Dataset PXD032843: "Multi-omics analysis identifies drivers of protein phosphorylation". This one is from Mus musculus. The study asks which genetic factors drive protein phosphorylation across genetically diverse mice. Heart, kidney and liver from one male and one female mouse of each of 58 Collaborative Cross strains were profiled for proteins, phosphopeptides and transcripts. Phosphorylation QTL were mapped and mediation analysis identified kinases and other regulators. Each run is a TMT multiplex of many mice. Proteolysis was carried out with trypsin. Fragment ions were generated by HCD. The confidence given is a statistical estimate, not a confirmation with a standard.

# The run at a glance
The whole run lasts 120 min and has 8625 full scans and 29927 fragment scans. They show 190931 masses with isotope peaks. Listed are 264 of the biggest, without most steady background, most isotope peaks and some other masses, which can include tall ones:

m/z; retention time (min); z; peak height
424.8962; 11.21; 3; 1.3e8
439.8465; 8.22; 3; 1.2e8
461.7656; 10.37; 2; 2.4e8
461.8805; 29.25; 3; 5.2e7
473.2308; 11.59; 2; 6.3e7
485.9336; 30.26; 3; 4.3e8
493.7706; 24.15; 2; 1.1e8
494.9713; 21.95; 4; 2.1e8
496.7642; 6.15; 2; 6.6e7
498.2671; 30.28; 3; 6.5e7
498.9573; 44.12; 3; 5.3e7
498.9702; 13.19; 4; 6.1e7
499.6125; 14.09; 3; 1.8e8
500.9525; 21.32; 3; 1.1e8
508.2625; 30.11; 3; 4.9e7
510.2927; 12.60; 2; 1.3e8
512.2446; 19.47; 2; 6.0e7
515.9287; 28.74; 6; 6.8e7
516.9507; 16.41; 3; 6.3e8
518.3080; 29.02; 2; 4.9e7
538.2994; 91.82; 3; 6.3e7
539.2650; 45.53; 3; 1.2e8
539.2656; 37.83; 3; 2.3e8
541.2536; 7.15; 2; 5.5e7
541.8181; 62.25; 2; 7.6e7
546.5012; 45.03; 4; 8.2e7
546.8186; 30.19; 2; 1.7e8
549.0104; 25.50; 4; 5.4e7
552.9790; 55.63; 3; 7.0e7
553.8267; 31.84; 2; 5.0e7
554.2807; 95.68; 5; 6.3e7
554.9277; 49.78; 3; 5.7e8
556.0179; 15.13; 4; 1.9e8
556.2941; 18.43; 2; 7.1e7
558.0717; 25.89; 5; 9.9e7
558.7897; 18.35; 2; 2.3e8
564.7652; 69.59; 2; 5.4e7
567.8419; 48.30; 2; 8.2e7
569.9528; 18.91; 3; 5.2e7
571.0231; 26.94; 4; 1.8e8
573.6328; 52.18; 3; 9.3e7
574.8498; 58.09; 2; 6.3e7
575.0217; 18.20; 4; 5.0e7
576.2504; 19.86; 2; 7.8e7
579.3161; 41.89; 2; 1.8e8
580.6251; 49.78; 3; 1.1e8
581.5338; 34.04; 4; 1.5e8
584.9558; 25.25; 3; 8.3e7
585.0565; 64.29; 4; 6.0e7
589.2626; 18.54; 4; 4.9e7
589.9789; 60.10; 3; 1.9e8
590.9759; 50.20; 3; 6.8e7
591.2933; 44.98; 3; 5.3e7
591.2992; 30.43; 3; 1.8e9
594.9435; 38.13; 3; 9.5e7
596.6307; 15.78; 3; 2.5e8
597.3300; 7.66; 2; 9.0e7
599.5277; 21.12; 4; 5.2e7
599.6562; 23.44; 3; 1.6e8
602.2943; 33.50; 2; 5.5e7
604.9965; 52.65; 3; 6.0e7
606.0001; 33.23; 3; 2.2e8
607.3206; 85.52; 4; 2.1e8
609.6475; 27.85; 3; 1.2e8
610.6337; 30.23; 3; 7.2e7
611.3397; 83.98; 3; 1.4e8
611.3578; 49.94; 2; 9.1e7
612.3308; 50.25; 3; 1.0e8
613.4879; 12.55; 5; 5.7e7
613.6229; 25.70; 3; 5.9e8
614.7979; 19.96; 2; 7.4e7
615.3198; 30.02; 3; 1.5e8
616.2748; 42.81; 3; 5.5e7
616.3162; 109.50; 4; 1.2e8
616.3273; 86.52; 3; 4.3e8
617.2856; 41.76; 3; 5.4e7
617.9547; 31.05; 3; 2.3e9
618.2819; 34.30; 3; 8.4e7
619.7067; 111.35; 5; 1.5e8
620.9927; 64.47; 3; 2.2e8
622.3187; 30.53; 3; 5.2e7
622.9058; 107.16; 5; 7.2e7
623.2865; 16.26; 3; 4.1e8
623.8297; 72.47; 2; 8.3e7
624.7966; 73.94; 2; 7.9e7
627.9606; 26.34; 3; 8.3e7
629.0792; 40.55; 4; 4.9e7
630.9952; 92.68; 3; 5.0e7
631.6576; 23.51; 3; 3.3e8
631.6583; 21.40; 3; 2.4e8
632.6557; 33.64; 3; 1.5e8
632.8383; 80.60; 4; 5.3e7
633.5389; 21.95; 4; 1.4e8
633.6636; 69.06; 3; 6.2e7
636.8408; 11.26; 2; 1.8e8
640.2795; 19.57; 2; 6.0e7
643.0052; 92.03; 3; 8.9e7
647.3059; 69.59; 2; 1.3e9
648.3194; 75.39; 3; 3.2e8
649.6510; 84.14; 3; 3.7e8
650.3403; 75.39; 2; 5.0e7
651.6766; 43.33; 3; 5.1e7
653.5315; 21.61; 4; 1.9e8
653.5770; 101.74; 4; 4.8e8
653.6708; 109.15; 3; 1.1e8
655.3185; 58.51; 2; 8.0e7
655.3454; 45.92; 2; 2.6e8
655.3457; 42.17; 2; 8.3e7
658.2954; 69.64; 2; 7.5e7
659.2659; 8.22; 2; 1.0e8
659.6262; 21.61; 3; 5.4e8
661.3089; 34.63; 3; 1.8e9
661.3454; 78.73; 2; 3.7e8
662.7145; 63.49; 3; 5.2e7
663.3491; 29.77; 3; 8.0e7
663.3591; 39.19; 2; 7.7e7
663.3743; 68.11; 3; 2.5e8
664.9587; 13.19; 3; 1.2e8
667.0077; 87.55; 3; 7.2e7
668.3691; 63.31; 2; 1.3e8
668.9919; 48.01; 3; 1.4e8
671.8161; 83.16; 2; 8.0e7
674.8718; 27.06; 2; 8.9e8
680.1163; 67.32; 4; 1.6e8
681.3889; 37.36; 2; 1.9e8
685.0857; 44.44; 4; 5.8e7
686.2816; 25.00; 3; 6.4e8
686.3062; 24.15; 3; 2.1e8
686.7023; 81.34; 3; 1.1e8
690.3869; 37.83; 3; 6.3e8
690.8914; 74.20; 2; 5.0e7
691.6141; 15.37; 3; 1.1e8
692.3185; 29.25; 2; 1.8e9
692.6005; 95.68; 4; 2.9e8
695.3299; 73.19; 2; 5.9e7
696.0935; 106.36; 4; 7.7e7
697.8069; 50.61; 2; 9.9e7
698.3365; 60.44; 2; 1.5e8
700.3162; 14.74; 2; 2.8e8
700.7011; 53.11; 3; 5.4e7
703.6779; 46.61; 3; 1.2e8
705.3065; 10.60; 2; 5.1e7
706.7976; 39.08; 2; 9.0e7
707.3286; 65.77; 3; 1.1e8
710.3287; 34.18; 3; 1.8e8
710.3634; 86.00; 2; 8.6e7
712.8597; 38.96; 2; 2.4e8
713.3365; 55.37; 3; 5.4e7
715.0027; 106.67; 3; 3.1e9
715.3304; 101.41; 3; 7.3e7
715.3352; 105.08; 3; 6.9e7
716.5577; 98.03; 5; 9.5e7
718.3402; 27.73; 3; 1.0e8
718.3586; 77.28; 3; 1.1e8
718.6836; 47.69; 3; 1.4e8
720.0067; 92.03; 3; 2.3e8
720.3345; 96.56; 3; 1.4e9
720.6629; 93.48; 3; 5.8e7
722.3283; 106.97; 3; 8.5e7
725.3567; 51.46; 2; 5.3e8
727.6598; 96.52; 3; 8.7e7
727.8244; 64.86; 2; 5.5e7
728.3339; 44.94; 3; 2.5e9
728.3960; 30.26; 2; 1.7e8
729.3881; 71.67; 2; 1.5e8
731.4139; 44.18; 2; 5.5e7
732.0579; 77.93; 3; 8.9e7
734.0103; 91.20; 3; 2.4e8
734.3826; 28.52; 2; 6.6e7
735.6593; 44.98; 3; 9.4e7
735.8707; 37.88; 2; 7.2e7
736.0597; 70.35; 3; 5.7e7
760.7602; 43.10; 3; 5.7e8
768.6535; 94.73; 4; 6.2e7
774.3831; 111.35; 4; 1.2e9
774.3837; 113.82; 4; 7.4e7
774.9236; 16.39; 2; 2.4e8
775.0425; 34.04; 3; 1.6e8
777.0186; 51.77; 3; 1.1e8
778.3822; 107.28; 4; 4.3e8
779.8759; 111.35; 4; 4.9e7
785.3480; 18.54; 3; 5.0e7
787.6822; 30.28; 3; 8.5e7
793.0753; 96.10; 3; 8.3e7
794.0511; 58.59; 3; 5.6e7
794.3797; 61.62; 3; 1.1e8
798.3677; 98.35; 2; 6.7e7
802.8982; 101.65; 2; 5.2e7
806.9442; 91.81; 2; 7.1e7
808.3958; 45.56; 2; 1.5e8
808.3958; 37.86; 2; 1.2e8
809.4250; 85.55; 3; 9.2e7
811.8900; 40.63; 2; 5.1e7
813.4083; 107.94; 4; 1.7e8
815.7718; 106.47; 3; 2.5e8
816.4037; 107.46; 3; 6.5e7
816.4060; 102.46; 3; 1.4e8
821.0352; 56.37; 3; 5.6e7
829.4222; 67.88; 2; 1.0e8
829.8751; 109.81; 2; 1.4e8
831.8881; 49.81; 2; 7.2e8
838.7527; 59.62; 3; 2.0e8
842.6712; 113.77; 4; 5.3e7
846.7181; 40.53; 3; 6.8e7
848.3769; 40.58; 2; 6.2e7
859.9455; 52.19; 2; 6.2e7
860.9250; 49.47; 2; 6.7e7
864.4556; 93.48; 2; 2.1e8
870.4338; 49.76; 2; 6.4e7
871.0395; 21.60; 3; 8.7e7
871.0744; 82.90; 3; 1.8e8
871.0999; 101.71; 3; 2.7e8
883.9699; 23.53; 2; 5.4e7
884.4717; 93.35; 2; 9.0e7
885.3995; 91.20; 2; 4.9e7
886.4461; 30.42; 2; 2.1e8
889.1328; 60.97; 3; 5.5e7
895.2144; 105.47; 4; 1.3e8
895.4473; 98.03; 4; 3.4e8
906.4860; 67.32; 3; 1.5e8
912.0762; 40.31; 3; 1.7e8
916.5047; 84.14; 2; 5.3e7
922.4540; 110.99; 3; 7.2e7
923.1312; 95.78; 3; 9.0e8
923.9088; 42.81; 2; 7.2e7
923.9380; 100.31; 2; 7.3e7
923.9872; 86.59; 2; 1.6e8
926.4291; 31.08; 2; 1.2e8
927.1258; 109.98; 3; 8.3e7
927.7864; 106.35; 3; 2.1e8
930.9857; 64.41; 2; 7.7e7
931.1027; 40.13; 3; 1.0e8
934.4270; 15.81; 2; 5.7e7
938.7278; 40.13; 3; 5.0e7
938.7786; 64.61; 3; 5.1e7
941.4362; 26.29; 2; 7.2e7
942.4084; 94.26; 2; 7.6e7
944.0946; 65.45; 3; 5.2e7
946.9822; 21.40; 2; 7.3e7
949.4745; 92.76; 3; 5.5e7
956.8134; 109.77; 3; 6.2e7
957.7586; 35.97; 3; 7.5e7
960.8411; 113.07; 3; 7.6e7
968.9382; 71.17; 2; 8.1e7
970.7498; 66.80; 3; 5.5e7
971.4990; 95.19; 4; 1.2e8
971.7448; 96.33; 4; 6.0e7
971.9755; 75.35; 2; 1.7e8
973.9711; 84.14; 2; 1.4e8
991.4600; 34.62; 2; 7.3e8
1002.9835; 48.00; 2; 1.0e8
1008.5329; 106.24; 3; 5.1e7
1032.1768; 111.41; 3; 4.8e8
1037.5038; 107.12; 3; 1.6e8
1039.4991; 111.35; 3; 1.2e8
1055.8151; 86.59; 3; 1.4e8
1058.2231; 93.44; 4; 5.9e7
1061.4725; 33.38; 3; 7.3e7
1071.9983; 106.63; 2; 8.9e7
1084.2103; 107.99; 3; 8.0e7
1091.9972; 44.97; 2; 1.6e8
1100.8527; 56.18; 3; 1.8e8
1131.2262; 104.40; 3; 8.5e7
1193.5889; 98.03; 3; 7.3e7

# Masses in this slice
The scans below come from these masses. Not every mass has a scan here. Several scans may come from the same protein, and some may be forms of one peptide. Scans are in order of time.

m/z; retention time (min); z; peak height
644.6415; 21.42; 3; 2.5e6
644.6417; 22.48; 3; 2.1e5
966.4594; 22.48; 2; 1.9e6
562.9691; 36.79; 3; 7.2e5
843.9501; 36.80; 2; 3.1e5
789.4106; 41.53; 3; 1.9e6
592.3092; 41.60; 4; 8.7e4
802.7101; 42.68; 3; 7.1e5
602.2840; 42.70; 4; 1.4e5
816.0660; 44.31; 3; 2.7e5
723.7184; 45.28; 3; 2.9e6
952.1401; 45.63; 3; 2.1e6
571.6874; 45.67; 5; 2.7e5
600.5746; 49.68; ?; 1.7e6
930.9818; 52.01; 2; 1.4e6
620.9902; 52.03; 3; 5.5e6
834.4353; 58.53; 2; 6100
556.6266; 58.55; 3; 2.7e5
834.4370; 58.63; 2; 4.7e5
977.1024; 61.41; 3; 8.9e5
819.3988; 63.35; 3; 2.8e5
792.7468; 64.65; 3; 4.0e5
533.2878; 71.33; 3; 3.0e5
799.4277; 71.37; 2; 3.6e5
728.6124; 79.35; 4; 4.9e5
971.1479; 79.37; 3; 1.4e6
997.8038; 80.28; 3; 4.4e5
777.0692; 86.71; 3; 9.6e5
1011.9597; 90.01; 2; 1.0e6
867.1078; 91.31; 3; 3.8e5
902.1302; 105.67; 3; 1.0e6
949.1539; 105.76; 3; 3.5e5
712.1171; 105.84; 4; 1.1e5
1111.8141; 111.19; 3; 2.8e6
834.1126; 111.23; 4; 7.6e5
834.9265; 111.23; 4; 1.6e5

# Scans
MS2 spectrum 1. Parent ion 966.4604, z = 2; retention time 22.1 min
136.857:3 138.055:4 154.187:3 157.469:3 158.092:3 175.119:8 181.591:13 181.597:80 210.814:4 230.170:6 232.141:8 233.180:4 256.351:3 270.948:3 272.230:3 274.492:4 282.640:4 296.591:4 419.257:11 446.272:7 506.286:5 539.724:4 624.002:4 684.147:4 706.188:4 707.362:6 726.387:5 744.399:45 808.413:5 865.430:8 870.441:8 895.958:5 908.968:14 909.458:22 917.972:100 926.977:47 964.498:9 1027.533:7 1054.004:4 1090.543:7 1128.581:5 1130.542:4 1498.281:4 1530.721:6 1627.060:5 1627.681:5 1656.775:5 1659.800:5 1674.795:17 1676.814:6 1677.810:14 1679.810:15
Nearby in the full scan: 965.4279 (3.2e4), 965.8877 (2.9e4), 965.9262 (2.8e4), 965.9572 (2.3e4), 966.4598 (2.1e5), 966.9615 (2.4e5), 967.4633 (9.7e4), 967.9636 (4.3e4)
Ions assigned: 175.119 (y1); 232.141 (y2); 446.272 (y4); 744.399 (y7); 419.257 (b1); 506.286 (b2); 707.362 (b4); 808.413 (b5); 865.430 (b6); 964.498 (b7); 158.092 (y1-NH3); 726.387 (y7-H2O); 870.441 (y9-H3PO4); 1090.543 (b9-H3PO4)
Likeliest peptide: [TMTpro]-NSSNTGVGS[Phospho]PSNTIGR - 0.99
Protein: CLIP-associating protein 1 (Clasp1, Q80TV8)

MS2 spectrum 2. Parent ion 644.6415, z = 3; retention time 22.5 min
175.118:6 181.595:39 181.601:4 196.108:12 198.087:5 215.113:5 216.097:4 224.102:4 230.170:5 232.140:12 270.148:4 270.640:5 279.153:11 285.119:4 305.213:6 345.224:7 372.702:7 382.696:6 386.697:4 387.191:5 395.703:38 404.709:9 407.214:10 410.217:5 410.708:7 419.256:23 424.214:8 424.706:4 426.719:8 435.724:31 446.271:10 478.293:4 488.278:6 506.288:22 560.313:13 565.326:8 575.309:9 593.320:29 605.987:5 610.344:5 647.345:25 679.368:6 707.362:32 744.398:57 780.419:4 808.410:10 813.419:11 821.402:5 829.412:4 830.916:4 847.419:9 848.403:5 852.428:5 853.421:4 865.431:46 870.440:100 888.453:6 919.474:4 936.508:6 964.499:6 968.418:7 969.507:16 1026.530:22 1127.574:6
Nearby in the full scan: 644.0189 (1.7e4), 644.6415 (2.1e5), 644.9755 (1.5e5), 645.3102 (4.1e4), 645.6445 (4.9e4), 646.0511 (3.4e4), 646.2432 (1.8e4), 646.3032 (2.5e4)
Same neutral mass as scan 1, in a different charge state and at about the same time. The peaks in common include scan 1's b4, b5, b6, b7, y1, y2, y4 and y7.
Ions assigned: 175.118 (y1); 232.140 (y2); 345.224 (y3); 446.271 (y4); 560.313 (y5); 647.345 (y6); 744.398 (y7); 372.702 (y7^2+); 968.418 (y9); 419.256 (b1); 506.288 (b2); 593.320 (b3); 707.362 (b4); 808.410 (b5); 865.431 (b6); 964.499 (b7); 215.113 (y2-NH3); 813.419 (y8-H3PO4); 407.214 (y8-H3PO4^2+); 870.440 (y9-H3PO4); 435.724 (y9-H3PO4^2+); 969.507 (y10-H3PO4); 1026.530 (y11-H3PO4); 1127.574 (y12-H3PO4); 488.278 (b2-H2O); 575.309 (b3-H2O); 847.419 (b6-H2O); 848.403 (b6-NH3); 478.293 (a2); 565.326 (a3); 679.368 (a4); 780.419 (a5); 936.508 (a7); 198.087 (NT-H2O internal); 216.097 (NT internal); 305.213 (tag ion)
Likeliest peptide: [TMTpro]-NSSNTGVGS[Phospho]PSNTIGR - 0.99
Protein: CLIP-associating protein 1 (Clasp1, Q80TV8)

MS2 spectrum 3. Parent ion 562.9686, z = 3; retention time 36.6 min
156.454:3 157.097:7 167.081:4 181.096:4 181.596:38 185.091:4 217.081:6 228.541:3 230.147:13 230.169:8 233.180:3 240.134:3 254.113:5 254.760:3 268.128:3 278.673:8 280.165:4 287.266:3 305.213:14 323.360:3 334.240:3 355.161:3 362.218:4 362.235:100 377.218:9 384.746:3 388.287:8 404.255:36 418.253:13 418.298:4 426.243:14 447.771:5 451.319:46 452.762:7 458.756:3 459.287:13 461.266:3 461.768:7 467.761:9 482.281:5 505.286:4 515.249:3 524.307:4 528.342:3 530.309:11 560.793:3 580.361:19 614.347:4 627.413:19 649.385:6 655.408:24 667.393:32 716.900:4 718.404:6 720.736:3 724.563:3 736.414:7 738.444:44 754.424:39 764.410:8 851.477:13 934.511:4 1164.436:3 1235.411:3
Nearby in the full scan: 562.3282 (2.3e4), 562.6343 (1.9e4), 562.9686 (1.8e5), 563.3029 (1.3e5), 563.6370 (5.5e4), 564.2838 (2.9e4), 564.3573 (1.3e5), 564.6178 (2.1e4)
Ions assigned: 451.319 (y1); 580.361 (y2); 667.393 (y3); 754.424 (y4); 851.477 (y5); 426.243 (y5^2+); 362.235 (b1); 459.287 (b2); 655.408 (b4); 649.385 (y3-H2O); 736.414 (y4-H2O); 934.511 (y6-H3PO4); 467.761 (y6-H3PO4^2+); 614.347 (y9-H3PO4^2+); 738.444 (b5-H3PO4); 334.240 (a1); 528.342 (a3); 627.413 (a4); 530.309 (precursor-H3PO4^3+); 157.097 (PS-CO internal); 167.081 (PS-H2O internal); 185.091 (PS internal); 217.081 (SE internal); 305.213 (tag ion)
Likeliest peptide: [TMTpro]-GPPVT[Phospho]PSSEK[TMTpro] - 0.99
Protein: CLIP-associating protein 1 (Clasp1, Q80TV8)

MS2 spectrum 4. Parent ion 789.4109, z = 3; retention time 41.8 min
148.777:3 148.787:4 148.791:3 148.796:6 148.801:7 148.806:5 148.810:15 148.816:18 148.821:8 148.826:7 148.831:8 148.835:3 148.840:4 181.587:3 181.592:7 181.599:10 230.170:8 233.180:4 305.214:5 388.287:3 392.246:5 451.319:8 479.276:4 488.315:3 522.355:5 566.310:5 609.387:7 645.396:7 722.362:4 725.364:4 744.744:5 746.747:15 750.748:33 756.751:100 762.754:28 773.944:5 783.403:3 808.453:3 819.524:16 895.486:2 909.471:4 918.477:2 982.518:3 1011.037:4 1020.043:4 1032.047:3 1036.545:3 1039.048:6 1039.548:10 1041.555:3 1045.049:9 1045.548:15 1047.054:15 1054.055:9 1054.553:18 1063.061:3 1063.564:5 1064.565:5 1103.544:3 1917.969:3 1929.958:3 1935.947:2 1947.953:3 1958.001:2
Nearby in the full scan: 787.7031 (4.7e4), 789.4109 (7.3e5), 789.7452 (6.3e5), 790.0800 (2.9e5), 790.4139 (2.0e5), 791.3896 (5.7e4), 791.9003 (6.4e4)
Ions assigned: 451.319 (y1); 522.355 (y2); 609.387 (y3); 819.524 (y5); 488.315 (y6^2+); 645.396 (y9^2+); 773.944 (y11^2+); 392.246 (b1); 479.276 (b2); 566.310 (b3); 808.453 (y12-H3PO4^2+); 895.486 (y14-H3PO4^2+); 722.362 (b5-H3PO4); 725.364 (b11-H3PO4^2+); 909.471 (b15-H3PO4^2+); 756.751 (precursor-H3PO4^3+); 783.403 (precursor-H2O^3+); 305.214 (tag ion)
Likeliest peptide: [TMTpro]-SSSSS[Phospho]QESLNRPLSAK[TMTpro] - 0.90; else [TMTpro]-SSSS[Phospho]SQESLNRPLSAK[TMTpro] - 0.10
Protein: CLIP-associating protein 1 (Clasp1, Q80TV8)

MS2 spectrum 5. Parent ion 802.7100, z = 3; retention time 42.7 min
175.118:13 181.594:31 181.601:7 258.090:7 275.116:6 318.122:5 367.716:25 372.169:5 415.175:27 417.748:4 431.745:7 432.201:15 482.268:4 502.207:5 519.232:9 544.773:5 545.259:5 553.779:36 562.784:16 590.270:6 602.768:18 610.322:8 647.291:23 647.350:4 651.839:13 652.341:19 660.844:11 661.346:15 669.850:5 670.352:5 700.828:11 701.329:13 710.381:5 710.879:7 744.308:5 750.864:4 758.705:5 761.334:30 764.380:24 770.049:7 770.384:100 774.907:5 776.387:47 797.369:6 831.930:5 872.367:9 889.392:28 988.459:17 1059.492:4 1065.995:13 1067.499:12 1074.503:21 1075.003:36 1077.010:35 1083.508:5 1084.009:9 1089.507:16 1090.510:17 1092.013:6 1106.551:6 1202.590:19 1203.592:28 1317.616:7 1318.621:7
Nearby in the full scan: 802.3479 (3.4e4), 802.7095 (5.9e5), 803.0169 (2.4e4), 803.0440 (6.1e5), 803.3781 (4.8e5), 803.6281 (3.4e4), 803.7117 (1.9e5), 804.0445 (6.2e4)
Ions assigned: 175.118 (y1); 432.201 (y3); 519.232 (y4); 590.270 (y5); 647.291 (y6); 761.334 (y7); 889.392 (y8); 988.459 (y9); 1202.590 (y11); 1089.507 (b6); 545.259 (b6^2+); 602.768 (b7^2+); 1317.616 (b8); 318.122 (y2-NH3); 415.175 (y3-NH3); 502.207 (y4-NH3); 744.308 (y7-NH3); 372.169 (y7-H2O^2+); 872.367 (y8-NH3); 367.716 (b4-H3PO4^2+); 431.745 (b5-H3PO4^2+); 1106.551 (b7-H3PO4); 553.779 (b7-H3PO4^2+); 610.322 (b8-H3PO4^2+); 660.844 (b9-H3PO4^2+); 700.828 (b9-H2O^2+); 710.381 (b10-H3PO4^2+); 770.049 (precursor-H3PO4^3+); 258.090 (PC[Carbamidomethyl] internal); 661.346 (b9-H3PO4^2+ isotope); 701.329 (b9-H2O^2+ isotope); 710.879 (b10-H3PO4^2+ isotope); 1090.510 (b6 isotope); 1318.621 (b8 isotope)
Likeliest peptide: [TMTpro]-FRGS[Phospho]QEDLTVQNGASPC[Carbamidomethyl]R - 0.99
Protein: Phosphatidylinositol polyphosphate 5-phosphatase type IV (Inpp5e, Q9JII1)

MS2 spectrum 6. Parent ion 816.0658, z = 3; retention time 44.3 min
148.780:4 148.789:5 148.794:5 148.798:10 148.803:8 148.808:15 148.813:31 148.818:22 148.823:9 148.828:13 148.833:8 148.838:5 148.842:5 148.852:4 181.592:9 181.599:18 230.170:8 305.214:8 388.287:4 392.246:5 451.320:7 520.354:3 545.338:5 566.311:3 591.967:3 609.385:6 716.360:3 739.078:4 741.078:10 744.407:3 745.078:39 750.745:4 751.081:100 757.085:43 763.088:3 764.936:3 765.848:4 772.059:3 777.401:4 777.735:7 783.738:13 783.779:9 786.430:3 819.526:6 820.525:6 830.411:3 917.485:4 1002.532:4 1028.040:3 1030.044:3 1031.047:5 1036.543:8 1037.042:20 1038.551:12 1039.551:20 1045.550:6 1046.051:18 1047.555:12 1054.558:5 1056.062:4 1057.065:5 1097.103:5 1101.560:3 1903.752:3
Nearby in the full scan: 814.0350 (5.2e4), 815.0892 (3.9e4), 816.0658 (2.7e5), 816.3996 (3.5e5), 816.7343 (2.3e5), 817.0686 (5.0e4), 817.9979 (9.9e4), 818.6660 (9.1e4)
Ions assigned: 451.320 (y1); 609.385 (y3); 819.526 (y5); 545.338 (y7^2+); 392.246 (b1); 566.311 (b3); 764.936 (y11-H3PO4^2+); 305.214 (tag ion)
Likeliest peptide: [TMTpro]-SSSSS[Phospho]QES[Phospho]LNRPLSAK[TMTpro] - 0.40; else [TMTpro]-SSSS[Phospho]SQES[Phospho]LNRPLSAK[TMTpro] - 0.25; else [TMTpro]-SSSS[Phospho]S[Phospho]QESLNRPLSAK[TMTpro] - 0.10
Protein: CLIP-associating protein 1 (Clasp1, Q80TV8), if the peptide is right

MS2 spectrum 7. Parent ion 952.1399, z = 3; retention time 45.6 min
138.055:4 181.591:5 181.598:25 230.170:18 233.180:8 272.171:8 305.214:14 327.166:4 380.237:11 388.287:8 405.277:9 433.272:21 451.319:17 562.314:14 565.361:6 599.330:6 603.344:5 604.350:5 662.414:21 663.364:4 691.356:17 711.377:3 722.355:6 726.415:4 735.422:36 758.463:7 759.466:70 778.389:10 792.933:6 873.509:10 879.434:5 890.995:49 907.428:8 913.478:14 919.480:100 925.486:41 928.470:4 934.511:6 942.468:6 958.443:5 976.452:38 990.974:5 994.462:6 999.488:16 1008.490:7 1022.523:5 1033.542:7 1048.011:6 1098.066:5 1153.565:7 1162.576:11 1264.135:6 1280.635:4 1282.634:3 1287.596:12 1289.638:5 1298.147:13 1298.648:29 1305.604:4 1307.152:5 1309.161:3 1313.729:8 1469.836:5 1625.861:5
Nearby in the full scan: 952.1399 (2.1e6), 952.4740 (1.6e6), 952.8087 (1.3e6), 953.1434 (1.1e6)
Ions assigned: 451.319 (y1); 565.361 (y2); 662.414 (y3); 759.466 (y4); 380.237 (y4^2+); 873.509 (y5); 1313.729 (y9); 1469.836 (y10); 735.422 (y10^2+); 792.933 (y11^2+); 890.995 (y13^2+); 433.272 (b1); 562.314 (b2); 691.356 (b3); 778.389 (b4); 907.428 (b5); 726.415 (y10-H2O^2+); 1033.542 (y16-H3PO4^2+); 1098.066 (y17-H3PO4^2+); 1162.576 (y18-H3PO4^2+); 976.452 (b6-H3PO4); 1287.596 (b9-H3PO4); 722.355 (b10-H3PO4^2+); 942.468 (b14-H3PO4^2+); 999.488 (b15-H3PO4^2+); 1048.011 (b16-H3PO4^2+); 1153.565 (b18-H3PO4^2+); 405.277 (a1); 663.364 (a3); 879.434 (a5); 919.480 (precursor-H3PO4^3+); 305.214 (tag ion)
Likeliest peptide: [TMTpro]-QEESES[Phospho]PVDRPLTENPPNK[TMTpro] - 0.99
Protein: SRSF protein kinase 1 (Srpk1, O70551)

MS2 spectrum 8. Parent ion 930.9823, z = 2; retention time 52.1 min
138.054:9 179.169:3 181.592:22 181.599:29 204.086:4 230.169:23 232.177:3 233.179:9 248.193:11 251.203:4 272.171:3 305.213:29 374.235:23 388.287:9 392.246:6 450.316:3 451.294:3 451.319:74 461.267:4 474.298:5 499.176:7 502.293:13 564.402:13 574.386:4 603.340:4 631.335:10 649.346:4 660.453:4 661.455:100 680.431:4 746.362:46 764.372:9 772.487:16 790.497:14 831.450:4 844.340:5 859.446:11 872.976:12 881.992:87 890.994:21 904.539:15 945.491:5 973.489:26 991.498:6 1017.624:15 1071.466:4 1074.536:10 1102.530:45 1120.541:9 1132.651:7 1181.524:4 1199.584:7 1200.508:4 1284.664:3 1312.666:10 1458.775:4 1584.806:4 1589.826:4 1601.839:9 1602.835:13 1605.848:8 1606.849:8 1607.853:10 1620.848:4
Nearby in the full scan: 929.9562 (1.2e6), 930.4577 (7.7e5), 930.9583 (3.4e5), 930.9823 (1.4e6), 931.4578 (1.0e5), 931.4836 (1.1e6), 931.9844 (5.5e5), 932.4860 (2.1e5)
Ions assigned: 451.319 (y1); 564.402 (y2); 661.455 (y3); 790.497 (y4); 904.539 (y5); 1017.624 (y6); 1132.651 (y7); 844.340 (b4); 1071.466 (b6); 1200.508 (b7); 772.487 (y4-H2O); 502.293 (b2-H3PO4); 631.335 (b3-H3PO4); 746.362 (b4-H3PO4); 859.446 (b5-H3PO4); 973.489 (b6-H3PO4); 1102.530 (b7-H3PO4); 1199.584 (b8-H3PO4); 1312.666 (b9-H3PO4); 881.992 (precursor-H3PO4^2+); 305.213 (tag ion)
Likeliest peptide: [TMTpro]-S[Phospho]QEDLNEPIK[TMTpro] - 0.99
Protein: CLIP-associating protein 1 (Clasp1, Q80TV8)

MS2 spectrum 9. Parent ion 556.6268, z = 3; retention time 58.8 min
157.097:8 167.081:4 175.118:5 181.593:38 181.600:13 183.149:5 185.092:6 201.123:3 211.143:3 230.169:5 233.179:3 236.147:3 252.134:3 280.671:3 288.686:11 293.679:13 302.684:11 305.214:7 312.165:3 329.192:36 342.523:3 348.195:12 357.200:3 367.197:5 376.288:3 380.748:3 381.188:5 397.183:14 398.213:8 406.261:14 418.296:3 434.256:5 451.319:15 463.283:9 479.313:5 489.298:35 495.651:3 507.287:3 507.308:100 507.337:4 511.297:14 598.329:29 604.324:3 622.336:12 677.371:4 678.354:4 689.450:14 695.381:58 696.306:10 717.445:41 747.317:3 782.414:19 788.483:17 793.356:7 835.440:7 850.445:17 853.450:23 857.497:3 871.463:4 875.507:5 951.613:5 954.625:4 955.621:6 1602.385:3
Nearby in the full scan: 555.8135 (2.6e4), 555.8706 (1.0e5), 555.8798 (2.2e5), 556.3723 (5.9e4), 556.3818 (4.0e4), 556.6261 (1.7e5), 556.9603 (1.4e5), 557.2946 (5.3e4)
Ions assigned: 175.118 (y1); 329.192 (y3); 696.306 (y6); 793.356 (y7); 397.183 (y7^2+); 406.261 (b1); 507.308 (b2); 717.445 (b4); 788.483 (b5); 875.507 (b6); 312.165 (y3-NH3); 398.213 (y4-H3PO4); 511.297 (y5-H3PO4); 598.329 (y6-H3PO4); 695.381 (y7-H3PO4); 348.195 (y7-H3PO4^2+); 782.414 (y8-H3PO4); 853.450 (y9-H3PO4); 489.298 (b2-H2O); 857.497 (b6-H2O); 479.313 (a2); 689.450 (a4); 157.097 (SP-CO internal); 167.081 (SP-H2O internal); 183.149 (PL-CO internal); 185.092 (SP internal); 201.123 (SL internal); 211.143 (PL internal); 305.214 (tag ion)
Likeliest peptide: [TMTpro]-TTPLASPSLS[Phospho]PGR - 0.98
Protein: Protein ELYS (Ahctf1, Q8CJF7)

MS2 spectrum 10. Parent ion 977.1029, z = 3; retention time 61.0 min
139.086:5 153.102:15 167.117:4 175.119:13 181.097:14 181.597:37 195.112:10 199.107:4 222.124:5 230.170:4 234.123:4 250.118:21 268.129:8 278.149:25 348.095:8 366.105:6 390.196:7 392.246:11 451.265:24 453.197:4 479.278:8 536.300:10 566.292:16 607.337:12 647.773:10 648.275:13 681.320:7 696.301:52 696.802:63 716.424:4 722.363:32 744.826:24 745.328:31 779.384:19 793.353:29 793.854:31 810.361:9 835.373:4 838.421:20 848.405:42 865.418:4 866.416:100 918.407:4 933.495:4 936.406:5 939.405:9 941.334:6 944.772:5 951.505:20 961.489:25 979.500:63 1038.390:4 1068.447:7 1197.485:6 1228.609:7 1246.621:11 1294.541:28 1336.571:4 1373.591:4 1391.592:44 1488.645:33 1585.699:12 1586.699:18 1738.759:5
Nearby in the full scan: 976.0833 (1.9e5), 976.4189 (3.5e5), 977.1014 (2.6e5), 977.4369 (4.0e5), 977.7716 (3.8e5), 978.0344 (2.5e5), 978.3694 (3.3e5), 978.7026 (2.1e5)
Ions assigned: 175.119 (y1); 451.265 (y3); 566.292 (y4); 681.320 (y5); 810.361 (y6); 939.405 (y7); 1068.447 (y8); 1197.485 (y9); 1294.541 (y10); 647.773 (y10^2+); 1391.592 (y11); 696.301 (y11^2+); 1488.645 (y12); 744.826 (y12^2+); 1585.699 (y13); 793.353 (y13^2+); 392.246 (b1); 479.278 (b2); 536.300 (b3); 607.337 (b4); 722.363 (b5); 779.384 (b6); 866.416 (b7); 979.500 (b8); 1373.591 (y11-H2O); 848.405 (b7-H2O); 961.489 (b8-H2O); 1246.621 (b11-H3PO4); 838.421 (a7); 951.505 (a8); 167.117 (PP-CO internal); 195.112 (PP internal); 348.095 (PST[Phospho]-H2O internal); 366.105 (PST[Phospho] internal); 453.197 (PPEE internal); 648.275 (y10^2+ isotope); 696.802 (y11^2+ isotope); 745.328 (y12^2+ isotope); 793.854 (y13^2+ isotope); 1586.699 (y13 isotope)
Likeliest peptide: [TMTpro]-SSGADGSLPST[Phospho]PPPPEEEEDDLYR - 0.65; else [TMTpro]-SSGADGSLPS[Phospho]TPPPPEEEEDDLYR - 0.35
Protein: Induced myeloid leukemia cell differentiation protein Mcl-1 homolog (Mcl1, P97287)

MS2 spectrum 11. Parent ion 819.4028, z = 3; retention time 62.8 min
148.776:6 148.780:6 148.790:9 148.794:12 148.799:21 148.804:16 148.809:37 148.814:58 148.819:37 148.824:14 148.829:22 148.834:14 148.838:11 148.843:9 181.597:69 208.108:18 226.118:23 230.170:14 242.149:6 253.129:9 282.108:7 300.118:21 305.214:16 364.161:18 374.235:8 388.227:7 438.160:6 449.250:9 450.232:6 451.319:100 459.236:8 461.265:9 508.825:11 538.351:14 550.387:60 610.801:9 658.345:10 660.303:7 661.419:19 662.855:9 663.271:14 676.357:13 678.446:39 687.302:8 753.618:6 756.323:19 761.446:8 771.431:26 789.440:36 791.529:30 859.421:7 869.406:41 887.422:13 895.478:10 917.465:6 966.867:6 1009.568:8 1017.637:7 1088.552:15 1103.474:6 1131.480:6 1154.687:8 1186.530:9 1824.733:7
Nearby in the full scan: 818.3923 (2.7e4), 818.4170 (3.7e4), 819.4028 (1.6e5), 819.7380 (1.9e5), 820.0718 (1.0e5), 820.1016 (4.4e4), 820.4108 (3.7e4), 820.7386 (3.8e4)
Ions assigned: 451.319 (y1); 550.387 (y2); 678.446 (y3); 791.529 (y4); 508.825 (y6^2+); 687.302 (b3); 887.422 (b5); 1186.530 (b8); 661.419 (y3-NH3); 461.265 (b2-H3PO4); 676.357 (b4-H3PO4); 756.323 (b4-H2O); 789.440 (b5-H3PO4); 869.406 (b5-H2O); 1088.552 (b8-H3PO4); 859.421 (a5); 282.108 (PSD-H2O internal); 300.118 (PSD internal); 305.214 (tag ion)
Likeliest peptide: [TMTpro]-S[Phospho]SQSLPSDSS[Phospho]PQLQVK[TMTpro] - 0.45; else [TMTpro]-SS[Phospho]QSLPSDSS[Phospho]PQLQVK[TMTpro] - 0.40; else [TMTpro]-S[Phospho]SQSLPSDS[Phospho]SPQLQVK[TMTpro] - 0.10; else [TMTpro]-SS[Phospho]QSLPSDS[Phospho]SPQLQVK[TMTpro] - 0.05
Protein: Synaptojanin-1 (Synj1, D3Z656)

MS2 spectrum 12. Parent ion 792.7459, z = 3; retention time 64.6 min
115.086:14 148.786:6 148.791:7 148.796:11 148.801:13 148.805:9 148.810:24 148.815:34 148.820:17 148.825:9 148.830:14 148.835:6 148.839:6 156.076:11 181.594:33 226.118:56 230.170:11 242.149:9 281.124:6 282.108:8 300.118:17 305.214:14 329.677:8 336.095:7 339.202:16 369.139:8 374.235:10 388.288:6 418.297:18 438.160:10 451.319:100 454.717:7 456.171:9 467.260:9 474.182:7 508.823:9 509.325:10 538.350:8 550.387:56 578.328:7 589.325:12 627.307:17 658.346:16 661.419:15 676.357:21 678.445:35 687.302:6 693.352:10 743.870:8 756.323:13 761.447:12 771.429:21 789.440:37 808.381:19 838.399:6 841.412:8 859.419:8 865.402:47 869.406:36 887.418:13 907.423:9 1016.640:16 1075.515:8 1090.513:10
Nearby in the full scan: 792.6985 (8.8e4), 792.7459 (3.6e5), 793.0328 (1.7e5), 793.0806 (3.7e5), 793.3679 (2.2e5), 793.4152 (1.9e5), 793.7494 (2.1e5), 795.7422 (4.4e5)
Ions assigned: 451.319 (y1); 550.387 (y2); 678.445 (y3); 1016.640 (y6); 508.823 (y6^2+); 687.302 (b3); 887.418 (b5); 661.419 (y3-NH3); 589.325 (b3-H3PO4); 676.357 (b4-H3PO4); 756.323 (b4-H2O); 789.440 (b5-H3PO4); 869.406 (b5-H2O); 859.419 (a5); 282.108 (PSD-H2O internal); 300.118 (PSD internal); 339.202 (PQL internal); 467.260 (PQLQ internal); 474.182 (PSDSS internal); 305.214 (tag ion); 509.325 (y6^2+ isotope)
Likeliest peptide: [TMTpro]-S[Phospho]SQSLPSDSSPQLQVK[TMTpro] - 0.45; else [TMTpro]-SS[Phospho]QSLPSDSSPQLQVK[TMTpro] - 0.45
Protein: Synaptojanin-1 (Synj1, D3Z656)

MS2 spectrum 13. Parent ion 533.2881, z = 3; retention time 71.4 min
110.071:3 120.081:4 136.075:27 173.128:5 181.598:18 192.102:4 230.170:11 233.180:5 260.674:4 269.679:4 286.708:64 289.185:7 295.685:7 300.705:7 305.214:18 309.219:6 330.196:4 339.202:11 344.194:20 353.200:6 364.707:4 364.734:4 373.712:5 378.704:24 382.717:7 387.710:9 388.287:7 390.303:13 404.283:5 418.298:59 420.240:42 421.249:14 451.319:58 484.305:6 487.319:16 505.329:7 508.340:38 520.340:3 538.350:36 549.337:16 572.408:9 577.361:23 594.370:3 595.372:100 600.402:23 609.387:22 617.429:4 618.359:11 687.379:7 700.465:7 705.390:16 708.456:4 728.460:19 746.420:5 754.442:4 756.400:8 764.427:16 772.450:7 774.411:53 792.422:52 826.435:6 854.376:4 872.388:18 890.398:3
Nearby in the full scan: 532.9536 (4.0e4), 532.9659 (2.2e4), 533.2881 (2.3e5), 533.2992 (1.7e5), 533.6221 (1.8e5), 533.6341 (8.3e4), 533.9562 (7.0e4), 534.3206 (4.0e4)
Ions assigned: 451.319 (y1); 538.350 (y2); 269.679 (y2^2+); 595.372 (y3); 708.456 (y4); 418.298 (b1); 549.337 (b2); 890.398 (b5); 520.340 (y2-H2O); 260.674 (y2-H2O^2+); 577.361 (y3-H2O); 289.185 (y3-H2O^2+); 618.359 (b3-H3PO4); 705.390 (b4-H3PO4); 792.422 (b5-H3PO4); 872.388 (b5-H2O); 390.303 (a1); 305.214 (tag ion)
Likeliest peptide: [TMTpro]-LMS[Phospho]SSLGSK[TMTpro] - 0.85; else [TMTpro]-LMSS[Phospho]SLGSK[TMTpro] - 0.10
Protein: CLIP-associating protein 1 (Clasp1, Q80TV8)

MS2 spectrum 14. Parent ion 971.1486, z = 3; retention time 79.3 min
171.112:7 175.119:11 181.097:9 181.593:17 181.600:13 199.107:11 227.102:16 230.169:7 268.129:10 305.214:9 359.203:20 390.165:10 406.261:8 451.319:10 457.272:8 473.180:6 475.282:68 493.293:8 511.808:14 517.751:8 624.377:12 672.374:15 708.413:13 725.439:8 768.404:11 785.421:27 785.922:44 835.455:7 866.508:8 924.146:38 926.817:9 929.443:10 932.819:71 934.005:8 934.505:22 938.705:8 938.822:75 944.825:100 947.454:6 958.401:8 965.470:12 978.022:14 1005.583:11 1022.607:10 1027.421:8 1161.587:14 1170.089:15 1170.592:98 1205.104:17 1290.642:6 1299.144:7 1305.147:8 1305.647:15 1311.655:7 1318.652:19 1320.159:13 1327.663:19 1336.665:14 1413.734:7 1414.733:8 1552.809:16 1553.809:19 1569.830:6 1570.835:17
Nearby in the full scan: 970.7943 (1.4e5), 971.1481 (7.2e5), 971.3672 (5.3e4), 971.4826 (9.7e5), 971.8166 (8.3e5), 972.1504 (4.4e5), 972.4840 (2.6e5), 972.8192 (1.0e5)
Ions assigned: 175.119 (y1); 359.203 (y3); 725.439 (y6); 1022.607 (y9); 511.808 (y9^2+); 672.374 (y12^2+); 1569.830 (y14); 785.421 (y14^2+); 934.005 (y17^2+); 1170.089 (y21^2+); 406.261 (b1); 958.401 (b5); 708.413 (y6-NH3); 1005.583 (y9-NH3); 1552.809 (y14-NH3); 1161.587 (y21-NH3^2+); 475.282 (b2-H3PO4); 947.454 (b6-H3PO4); 1027.421 (b6-H2O); 965.470 (precursor-NH3^3+); 390.165 (PEY internal); 473.180 (PC[Carbamidomethyl]QS internal); 305.214 (tag ion); 785.922 (y14^2+ isotope); 1553.809 (y14-NH3 isotope)
Likeliest peptide: [TMTpro]-TS[Phospho]PC[Carbamidomethyl]QSPTVPEYSAPSLPIRPSR - 0.90
Protein: Synaptojanin-1 (Synj1, D3Z656)

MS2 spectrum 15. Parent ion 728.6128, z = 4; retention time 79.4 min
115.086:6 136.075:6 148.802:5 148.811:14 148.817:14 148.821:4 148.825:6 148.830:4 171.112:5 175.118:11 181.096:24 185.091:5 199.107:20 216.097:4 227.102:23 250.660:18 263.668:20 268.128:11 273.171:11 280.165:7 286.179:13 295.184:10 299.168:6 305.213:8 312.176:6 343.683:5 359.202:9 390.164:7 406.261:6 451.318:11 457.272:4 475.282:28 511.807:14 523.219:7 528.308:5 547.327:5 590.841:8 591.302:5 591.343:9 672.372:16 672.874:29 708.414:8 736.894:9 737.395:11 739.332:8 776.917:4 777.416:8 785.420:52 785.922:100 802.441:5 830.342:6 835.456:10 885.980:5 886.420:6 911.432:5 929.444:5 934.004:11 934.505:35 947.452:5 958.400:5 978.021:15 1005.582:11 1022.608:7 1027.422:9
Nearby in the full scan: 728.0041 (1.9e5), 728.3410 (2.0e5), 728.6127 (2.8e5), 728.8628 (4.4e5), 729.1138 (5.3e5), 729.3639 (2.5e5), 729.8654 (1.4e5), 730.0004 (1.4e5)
The same neutral mass as scan 14, at another charge and at about the same time. Recurring here: scan 14's b5, y1, y3, y9, y9^2+, y12^2+, y14^2+ and y17^2+.
Ions assigned: 175.118 (y1); 359.202 (y3); 1022.608 (y9); 511.807 (y9^2+); 547.327 (y10^2+); 590.841 (y11^2+); 672.372 (y12^2+); 736.894 (y13^2+); 785.420 (y14^2+); 934.004 (y17^2+); 406.261 (b1); 830.342 (b4); 958.400 (b5); 708.414 (y6-NH3); 1005.582 (y9-NH3); 475.282 (b2-H3PO4); 947.452 (b6-H3PO4); 1027.422 (b6-H2O); 390.164 (PEY internal); 136.075 (Y immonium); 305.213 (tag ion); 591.343 (y11^2+ isotope); 737.395 (y13^2+ isotope)
Likeliest peptide: [TMTpro]-TS[Phospho]PC[Carbamidomethyl]QSPTVPEYSAPSLPIRPSR - 0.98
Protein: Synaptojanin-1 (Synj1, D3Z656)

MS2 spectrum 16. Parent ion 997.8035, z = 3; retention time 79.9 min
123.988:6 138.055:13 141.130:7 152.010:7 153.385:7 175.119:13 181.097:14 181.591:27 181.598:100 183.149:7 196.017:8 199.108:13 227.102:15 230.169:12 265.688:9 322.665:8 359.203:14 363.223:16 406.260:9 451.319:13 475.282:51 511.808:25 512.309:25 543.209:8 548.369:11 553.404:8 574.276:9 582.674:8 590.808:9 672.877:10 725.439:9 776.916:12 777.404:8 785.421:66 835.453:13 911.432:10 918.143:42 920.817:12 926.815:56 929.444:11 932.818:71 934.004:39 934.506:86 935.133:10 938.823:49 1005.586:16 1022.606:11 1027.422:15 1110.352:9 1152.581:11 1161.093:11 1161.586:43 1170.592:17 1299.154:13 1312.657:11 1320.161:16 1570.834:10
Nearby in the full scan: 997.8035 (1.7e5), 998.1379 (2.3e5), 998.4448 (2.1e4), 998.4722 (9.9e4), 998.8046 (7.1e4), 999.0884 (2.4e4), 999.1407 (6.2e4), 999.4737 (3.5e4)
Compared with scan 14, the neutral mass is about 79.96 Da heavier. Shared peaks include scan 14's b1, y1, y3, y6, y9, y9^2+, y14^2+ and y17^2+.
Ions assigned: 175.119 (y1); 359.203 (y3); 725.439 (y6); 363.223 (y6^2+); 1022.606 (y9); 511.808 (y9^2+); 785.421 (y14^2+); 934.004 (y17^2+); 406.260 (b1); 1005.586 (y9-NH3); 1161.093 (y21-H3PO4^2+); 475.282 (b2-H3PO4); 1027.422 (b6-H3PO4); 512.309 (y9^2+ isotope); 934.506 (y17^2+ isotope)
Likeliest peptide: [TMTpro]-TS[Phospho]PC[Carbamidomethyl]QS[Phospho]PTVPEYSAPSLPIRPSR - 0.90
Protein: Synaptojanin-1 (Synj1, D3Z656)

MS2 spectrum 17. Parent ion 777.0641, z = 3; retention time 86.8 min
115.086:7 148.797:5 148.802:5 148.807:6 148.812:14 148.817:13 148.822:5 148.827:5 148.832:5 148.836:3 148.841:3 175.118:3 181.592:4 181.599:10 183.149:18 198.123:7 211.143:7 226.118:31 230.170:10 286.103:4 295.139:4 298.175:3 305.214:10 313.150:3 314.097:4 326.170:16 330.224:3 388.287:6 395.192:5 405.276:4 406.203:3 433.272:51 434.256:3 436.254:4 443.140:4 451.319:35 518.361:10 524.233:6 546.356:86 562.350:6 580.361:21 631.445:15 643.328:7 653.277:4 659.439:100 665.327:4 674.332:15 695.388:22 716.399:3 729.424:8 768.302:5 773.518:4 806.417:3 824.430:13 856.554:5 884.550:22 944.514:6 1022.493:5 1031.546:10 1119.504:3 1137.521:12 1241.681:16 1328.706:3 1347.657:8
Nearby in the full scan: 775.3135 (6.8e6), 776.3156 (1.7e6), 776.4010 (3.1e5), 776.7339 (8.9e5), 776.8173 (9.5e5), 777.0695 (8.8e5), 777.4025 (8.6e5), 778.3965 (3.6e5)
Ions assigned: 451.319 (y1); 580.361 (y2); 695.388 (y3); 824.430 (y4); 433.272 (b1); 546.356 (b2); 659.439 (b3); 884.550 (b5); 562.350 (y2-H2O); 806.417 (y4-H2O); 1022.493 (y6-H3PO4); 1137.521 (y7-H3PO4); 1347.657 (y9-H3PO4); 674.332 (y9-H3PO4^2+); 405.276 (a1); 518.361 (a2); 631.445 (a3); 856.554 (a5); 183.149 (IP-CO internal); 198.123 (PQ-CO internal); 211.143 (IP internal); 226.118 (PQ internal); 326.170 (PLD internal); 436.254 (IPQP internal); 305.214 (tag ion)
Likeliest peptide: [TMTpro]-QLIPQPLDS[Phospho]EEDEK[TMTpro] - 0.99
Protein: Protein-L-isoaspartate O-methyltransferase domain-containing protein 1 (Pcmtd1, P59913)

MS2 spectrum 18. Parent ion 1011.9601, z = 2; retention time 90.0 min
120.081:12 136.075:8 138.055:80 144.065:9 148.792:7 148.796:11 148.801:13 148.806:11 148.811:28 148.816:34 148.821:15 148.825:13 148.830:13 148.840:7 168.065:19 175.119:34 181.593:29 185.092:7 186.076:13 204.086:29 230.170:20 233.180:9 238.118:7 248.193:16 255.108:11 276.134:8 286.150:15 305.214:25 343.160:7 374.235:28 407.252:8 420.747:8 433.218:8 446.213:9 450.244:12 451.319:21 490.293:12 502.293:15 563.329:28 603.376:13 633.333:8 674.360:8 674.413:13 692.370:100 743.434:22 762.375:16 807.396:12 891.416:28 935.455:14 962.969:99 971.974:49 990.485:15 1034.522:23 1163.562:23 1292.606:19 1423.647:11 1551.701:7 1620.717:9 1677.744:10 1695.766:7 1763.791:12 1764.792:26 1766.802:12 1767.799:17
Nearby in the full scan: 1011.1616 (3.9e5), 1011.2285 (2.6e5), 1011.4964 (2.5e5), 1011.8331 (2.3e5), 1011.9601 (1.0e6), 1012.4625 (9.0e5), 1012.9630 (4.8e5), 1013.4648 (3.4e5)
Ions assigned: 175.119 (y1); 450.244 (y3); 563.329 (y4); 692.370 (y5); 807.396 (y6); 935.455 (y7); 1034.522 (y8); 1163.562 (y9); 1292.606 (y10); 1423.647 (y11); 1551.701 (y12); 286.150 (y2-NH3); 433.218 (y3-NH3); 674.360 (y5-H2O); 502.293 (b2-H3PO4); 633.333 (b3-H3PO4); 762.375 (b4-H3PO4); 891.416 (b5-H3PO4); 990.485 (b6-H3PO4); 962.969 (precursor-H3PO4^2+); 276.134 (FQ internal); 343.160 (VQD internal); 120.081 (F immonium); 305.214 (tag ion)
Likeliest peptide: [TMTpro]-S[Phospho]QMEEVQDELFQR - 0.99
Protein: Epidermal growth factor receptor kinase substrate 8 (Eps8, Q08509)

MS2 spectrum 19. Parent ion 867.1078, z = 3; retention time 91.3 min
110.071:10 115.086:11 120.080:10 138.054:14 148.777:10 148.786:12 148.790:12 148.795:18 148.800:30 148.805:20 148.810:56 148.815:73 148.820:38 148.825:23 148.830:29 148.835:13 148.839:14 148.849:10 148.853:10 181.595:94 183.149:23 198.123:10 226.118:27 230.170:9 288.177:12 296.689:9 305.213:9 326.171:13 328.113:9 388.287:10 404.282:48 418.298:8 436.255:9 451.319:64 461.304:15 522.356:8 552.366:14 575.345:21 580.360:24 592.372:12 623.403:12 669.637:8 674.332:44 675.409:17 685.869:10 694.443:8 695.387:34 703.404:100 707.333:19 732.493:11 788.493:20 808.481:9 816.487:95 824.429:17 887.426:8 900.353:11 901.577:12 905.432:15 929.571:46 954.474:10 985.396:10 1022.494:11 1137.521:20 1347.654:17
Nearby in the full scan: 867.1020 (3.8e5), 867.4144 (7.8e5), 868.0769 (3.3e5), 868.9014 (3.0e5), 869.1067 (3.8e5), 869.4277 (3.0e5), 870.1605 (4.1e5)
Against scan 17, this peptide measures about 270.13 Da heavier. Shared peaks include scan 17's y1, y2, y3 and y4. Moved by the same mass: scan 17's b1 to 703.404 (b4 here), b2 to 816.487 (b5 here), b3 to 929.571 (b6 here).
Ions assigned: 451.319 (y1); 580.360 (y2); 695.387 (y3); 824.429 (y4); 404.282 (b1); 461.304 (b2); 575.345 (b3); 703.404 (b4); 816.487 (b5); 929.571 (b6); 1022.494 (y6-H3PO4); 1137.521 (y7-H3PO4); 1347.654 (y9-H3PO4); 674.332 (y9-H3PO4^2+); 675.409 (a4); 788.493 (a5); 901.577 (a6); 326.171 (PLD internal); 436.255 (IPQP internal); 305.213 (tag ion)
Likeliest peptide: [TMTpro]-VGNQLIPQPLDS[Phospho]EEDEK[TMTpro] - 0.99
Protein: Protein-L-isoaspartate O-methyltransferase domain-containing protein 1 (Pcmtd1, P59913)

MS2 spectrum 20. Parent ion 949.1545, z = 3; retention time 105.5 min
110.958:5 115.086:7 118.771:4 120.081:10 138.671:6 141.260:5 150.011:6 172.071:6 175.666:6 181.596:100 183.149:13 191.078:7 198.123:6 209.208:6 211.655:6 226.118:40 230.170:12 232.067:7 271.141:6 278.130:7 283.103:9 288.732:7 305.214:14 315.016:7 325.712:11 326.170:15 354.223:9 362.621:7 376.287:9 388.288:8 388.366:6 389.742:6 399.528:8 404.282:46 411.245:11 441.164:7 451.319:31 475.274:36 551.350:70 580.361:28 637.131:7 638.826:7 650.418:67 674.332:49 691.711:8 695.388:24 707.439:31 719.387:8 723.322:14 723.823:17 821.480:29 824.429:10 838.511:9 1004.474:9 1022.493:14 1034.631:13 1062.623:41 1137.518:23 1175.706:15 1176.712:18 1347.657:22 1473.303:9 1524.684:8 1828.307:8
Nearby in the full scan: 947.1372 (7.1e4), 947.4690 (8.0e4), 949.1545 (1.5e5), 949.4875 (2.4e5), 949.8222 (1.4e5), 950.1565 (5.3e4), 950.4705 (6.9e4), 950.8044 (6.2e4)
Against scan 19, the neutral mass is about 246.14 Da heavier. Recurring here: scan 19's b1, y1, y2, y3 and y4. Moved by the same mass: scan 19's b2 to 707.439 (b4 here), b3 to 821.480 (b5 here), b5 to 1062.623 (b7 here), b6 to 1175.706 (b8 here).
Ions assigned: 451.319 (y1); 580.361 (y2); 695.388 (y3); 824.429 (y4); 723.322 (y9^2+); 404.282 (b1); 551.350 (b2); 650.418 (b3); 707.439 (b4); 821.480 (b5); 1062.623 (b7); 1175.706 (b8); 1022.493 (y6-H3PO4); 1137.518 (y7-H3PO4); 1347.657 (y9-H3PO4); 674.332 (y9-H3PO4^2+); 1004.474 (y14-NH3^2+); 376.287 (a1); 1034.631 (a7); 172.071 (GN internal); 198.123 (PQ-CO internal); 226.118 (PQ internal); 271.141 (VGN internal); 326.170 (PLD internal); 120.081 (F immonium); 305.214 (tag ion); 723.823 (y9^2+ isotope); 1176.712 (b8 isotope)
Likeliest peptide: [TMTpro]-VFVGNQLIPQPLDS[Phospho]EEDEK[TMTpro] - 0.99
Protein: Protein-L-isoaspartate O-methyltransferase domain-containing protein 1 (Pcmtd1, P59913)

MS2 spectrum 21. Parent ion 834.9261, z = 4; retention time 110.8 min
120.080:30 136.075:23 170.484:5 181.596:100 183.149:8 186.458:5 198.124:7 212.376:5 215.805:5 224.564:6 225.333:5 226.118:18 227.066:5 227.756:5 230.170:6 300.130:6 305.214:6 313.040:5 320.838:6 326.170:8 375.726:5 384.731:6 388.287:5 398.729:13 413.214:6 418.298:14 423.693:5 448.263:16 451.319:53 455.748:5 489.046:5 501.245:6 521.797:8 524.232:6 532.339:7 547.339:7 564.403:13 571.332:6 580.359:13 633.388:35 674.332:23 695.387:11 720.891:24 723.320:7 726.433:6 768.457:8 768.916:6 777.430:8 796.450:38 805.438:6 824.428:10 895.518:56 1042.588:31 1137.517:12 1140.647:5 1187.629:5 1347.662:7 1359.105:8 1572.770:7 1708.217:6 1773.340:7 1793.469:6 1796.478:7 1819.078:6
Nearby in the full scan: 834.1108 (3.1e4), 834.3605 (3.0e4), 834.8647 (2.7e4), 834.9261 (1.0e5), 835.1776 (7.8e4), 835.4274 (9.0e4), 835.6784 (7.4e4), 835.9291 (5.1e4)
Relative to scan 20, this peptide measures about 491.23 Da heavier. Recurring here: scan 20's y1, y2, y3, y4 and y9^2+. Shifted by that mass: that scan's b1 to 895.518 (b5 here), b2 to 1042.588 (b6 here).
Ions assigned: 451.319 (y1); 580.359 (y2); 695.387 (y3); 824.428 (y4); 723.320 (y9^2+); 418.298 (b1); 532.339 (b2); 633.388 (b3); 796.450 (b4); 895.518 (b5); 1042.588 (b6); 1137.517 (y7-H3PO4); 1347.662 (y9-H3PO4); 674.332 (y9-H3PO4^2+); 1572.770 (y11-H3PO4); 768.457 (a4); 198.124 (PQ-CO internal); 226.118 (PQ internal); 300.130 (GNQ internal); 326.170 (PLD internal); 413.214 (GNQL internal); 120.080 (F immonium); 136.075 (Y immonium); 305.214 (tag ion)
Likeliest peptide: [TMTpro]-INTYVFVGNQLIPQPLDS[Phospho]EEDEK[TMTpro] - 0.99
Protein: Protein-L-isoaspartate O-methyltransferase domain-containing protein 1 (Pcmtd1, P59913)

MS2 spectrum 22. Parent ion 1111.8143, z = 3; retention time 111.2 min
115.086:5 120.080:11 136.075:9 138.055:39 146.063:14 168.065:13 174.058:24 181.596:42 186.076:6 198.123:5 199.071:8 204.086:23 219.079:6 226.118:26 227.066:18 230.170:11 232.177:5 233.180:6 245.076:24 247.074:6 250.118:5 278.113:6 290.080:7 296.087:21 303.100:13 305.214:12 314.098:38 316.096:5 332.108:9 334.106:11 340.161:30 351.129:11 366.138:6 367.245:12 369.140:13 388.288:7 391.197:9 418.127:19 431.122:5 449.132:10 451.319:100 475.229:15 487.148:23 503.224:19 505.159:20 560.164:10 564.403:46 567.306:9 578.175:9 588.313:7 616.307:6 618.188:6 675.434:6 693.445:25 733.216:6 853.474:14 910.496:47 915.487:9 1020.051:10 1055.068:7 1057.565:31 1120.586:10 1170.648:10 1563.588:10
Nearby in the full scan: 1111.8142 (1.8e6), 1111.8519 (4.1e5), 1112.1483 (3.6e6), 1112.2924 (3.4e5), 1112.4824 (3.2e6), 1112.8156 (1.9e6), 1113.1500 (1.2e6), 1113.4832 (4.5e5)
Ions assigned: 451.319 (y1); 564.403 (y2); 693.445 (y3); 853.474 (y4); 910.496 (y5); 1057.565 (y6); 1170.648 (y7); 1020.051 (y14^2+); 174.058 (b1); 303.100 (b2); 418.127 (b3); 505.159 (b4); 675.434 (y3-H2O); 487.148 (b4-H2O); 618.188 (b5-H2O); 733.216 (b6-H2O); 1563.588 (b13-H3PO4); 146.063 (a1); 198.123 (PQ-CO internal); 219.079 (SM internal); 226.118 (PQ internal); 227.066 (ED-H2O internal); 245.076 (ED internal); 247.074 (MD internal); 250.118 (NY-CO internal); 278.113 (NY internal); 290.080 (C[Carbamidomethyl]E internal); 314.098 (EDS-H2O internal); 316.096 (DSM-H2O internal); 332.108 (EDS internal); 334.106 (DSM internal); 340.161 (PQN internal); 367.245 (PLR internal); 391.197 (NYL internal); 449.132 (DSMD internal); 503.224 (PQNY internal); 616.307 (PQNYL internal); 120.080 (F immonium); 136.075 (Y immonium); 305.214 (tag ion)
Likeliest peptide: [Acetyl]-MEDSMDMDMS[Phospho]PLRPQNYLFGC[Carbamidomethyl]ELK[TMTpro] - 0.90; else [Acetyl]-MEDS[Phospho]MDMDMSPLRPQNYLFGC[Carbamidomethyl]ELK[TMTpro] - 0.05
Protein: Nucleophosmin (Npm1, Q61937)

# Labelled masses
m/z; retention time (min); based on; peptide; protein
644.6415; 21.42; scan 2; [TMTpro]-NSSNTGVGS[Phospho]PSNTIGR; Clasp1
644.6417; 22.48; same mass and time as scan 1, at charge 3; [TMTpro]-NSSNTGVGS[Phospho]PSNTIGR; Clasp1
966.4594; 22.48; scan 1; [TMTpro]-NSSNTGVGS[Phospho]PSNTIGR; Clasp1
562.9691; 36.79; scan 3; [TMTpro]-GPPVT[Phospho]PSSEK[TMTpro]; Clasp1
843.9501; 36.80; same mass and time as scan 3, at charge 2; [TMTpro]-GPPVT[Phospho]PSSEK[TMTpro]; Clasp1
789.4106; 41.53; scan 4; [TMTpro]-SSSSS[Phospho]QESLNRPLSAK[TMTpro] (site uncertain); Clasp1
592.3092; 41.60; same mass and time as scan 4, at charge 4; [TMTpro]-SSSSS[Phospho]QESLNRPLSAK[TMTpro] (site uncertain); Clasp1
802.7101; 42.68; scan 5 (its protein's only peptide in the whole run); [TMTpro]-FRGS[Phospho]QEDLTVQNGASPC[Carbamidomethyl]R; Inpp5e (rests on one peptide)
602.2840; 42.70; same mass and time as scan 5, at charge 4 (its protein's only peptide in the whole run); [TMTpro]-FRGS[Phospho]QEDLTVQNGASPC[Carbamidomethyl]R; Inpp5e (rests on one peptide)
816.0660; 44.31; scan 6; [TMTpro]-SSSSS[Phospho]QES[Phospho]LNRPLSAK[TMTpro] (only a guess); Clasp1, if the peptide is right
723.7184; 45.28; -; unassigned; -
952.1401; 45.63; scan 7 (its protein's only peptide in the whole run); [TMTpro]-QEESES[Phospho]PVDRPLTENPPNK[TMTpro]; Srpk1 (rests on one peptide)
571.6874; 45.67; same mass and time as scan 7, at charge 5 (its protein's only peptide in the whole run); [TMTpro]-QEESES[Phospho]PVDRPLTENPPNK[TMTpro]; Srpk1 (rests on one peptide)
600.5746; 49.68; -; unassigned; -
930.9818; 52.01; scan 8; [TMTpro]-S[Phospho]QEDLNEPIK[TMTpro]; Clasp1
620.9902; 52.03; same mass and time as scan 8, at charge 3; [TMTpro]-S[Phospho]QEDLNEPIK[TMTpro]; Clasp1
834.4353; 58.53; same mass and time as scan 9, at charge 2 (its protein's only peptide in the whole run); [TMTpro]-TTPLASPSLS[Phospho]PGR; Ahctf1 (rests on one peptide)
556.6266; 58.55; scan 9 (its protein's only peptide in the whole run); [TMTpro]-TTPLASPSLS[Phospho]PGR; Ahctf1 (rests on one peptide)
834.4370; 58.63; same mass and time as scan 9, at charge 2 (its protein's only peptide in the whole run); [TMTpro]-TTPLASPSLS[Phospho]PGR; Ahctf1 (rests on one peptide)
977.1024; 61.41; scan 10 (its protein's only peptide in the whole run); [TMTpro]-SSGADGSLPST[Phospho]PPPPEEEEDDLYR (site uncertain); Mcl1 (rests on one peptide)
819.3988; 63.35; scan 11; [TMTpro]-S[Phospho]SQSLPSDSS[Phospho]PQLQVK[TMTpro] (site uncertain); Synj1
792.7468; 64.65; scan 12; [TMTpro]-S[Phospho]SQSLPSDSSPQLQVK[TMTpro] (site uncertain); Synj1
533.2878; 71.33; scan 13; [TMTpro]-LMS[Phospho]SSLGSK[TMTpro] (site uncertain); Clasp1
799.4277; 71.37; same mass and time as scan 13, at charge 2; [TMTpro]-LMS[Phospho]SSLGSK[TMTpro] (site uncertain); Clasp1
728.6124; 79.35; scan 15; [TMTpro]-TS[Phospho]PC[Carbamidomethyl]QSPTVPEYSAPSLPIRPSR; Synj1
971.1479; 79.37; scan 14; [TMTpro]-TS[Phospho]PC[Carbamidomethyl]QSPTVPEYSAPSLPIRPSR; Synj1
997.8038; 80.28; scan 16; [TMTpro]-TS[Phospho]PC[Carbamidomethyl]QS[Phospho]PTVPEYSAPSLPIRPSR; Synj1
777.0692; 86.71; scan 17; [TMTpro]-QLIPQPLDS[Phospho]EEDEK[TMTpro]; Pcmtd1
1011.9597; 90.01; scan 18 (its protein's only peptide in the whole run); [TMTpro]-S[Phospho]QMEEVQDELFQR; Eps8 (rests on one peptide)
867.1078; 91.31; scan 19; [TMTpro]-VGNQLIPQPLDS[Phospho]EEDEK[TMTpro]; Pcmtd1
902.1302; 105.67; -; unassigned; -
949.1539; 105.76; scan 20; [TMTpro]-VFVGNQLIPQPLDS[Phospho]EEDEK[TMTpro]; Pcmtd1
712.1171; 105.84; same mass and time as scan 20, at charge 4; [TMTpro]-VFVGNQLIPQPLDS[Phospho]EEDEK[TMTpro]; Pcmtd1
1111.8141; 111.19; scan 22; [Acetyl]-MEDSMDMDMS[Phospho]PLRPQNYLFGC[Carbamidomethyl]ELK[TMTpro] (site uncertain); Npm1
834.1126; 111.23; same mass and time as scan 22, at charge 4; [Acetyl]-MEDSMDMDMS[Phospho]PLRPQNYLFGC[Carbamidomethyl]ELK[TMTpro] (site uncertain); Npm1
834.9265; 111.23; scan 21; [TMTpro]-INTYVFVGNQLIPQPLDS[Phospho]EEDEK[TMTpro]; Pcmtd1

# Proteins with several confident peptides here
- Scans 1, 2, 3, 4, 8 and 13: 5 peptides of CLIP-associating protein 1 (Clasp1, Q80TV8). These scans cover residues 278-286, 555-570, 704-713, 1080-1095 and 1193-1202 of its 1535 residues. Scan 6 may belong here too.
- Scans 11, 12, 14, 15 and 16: 2 peptides of Synaptojanin-1 (Synj1, D3Z656). These scans cover residues 1088-1110 and 1330-1345 of its 1607 residues.
- Scans 17, 19, 20 and 21: 4 peptides of Protein-L-isoaspartate O-methyltransferase domain-containing protein 1 (Pcmtd1, P59913). These scans cover residues 285-307 of its 357 residues.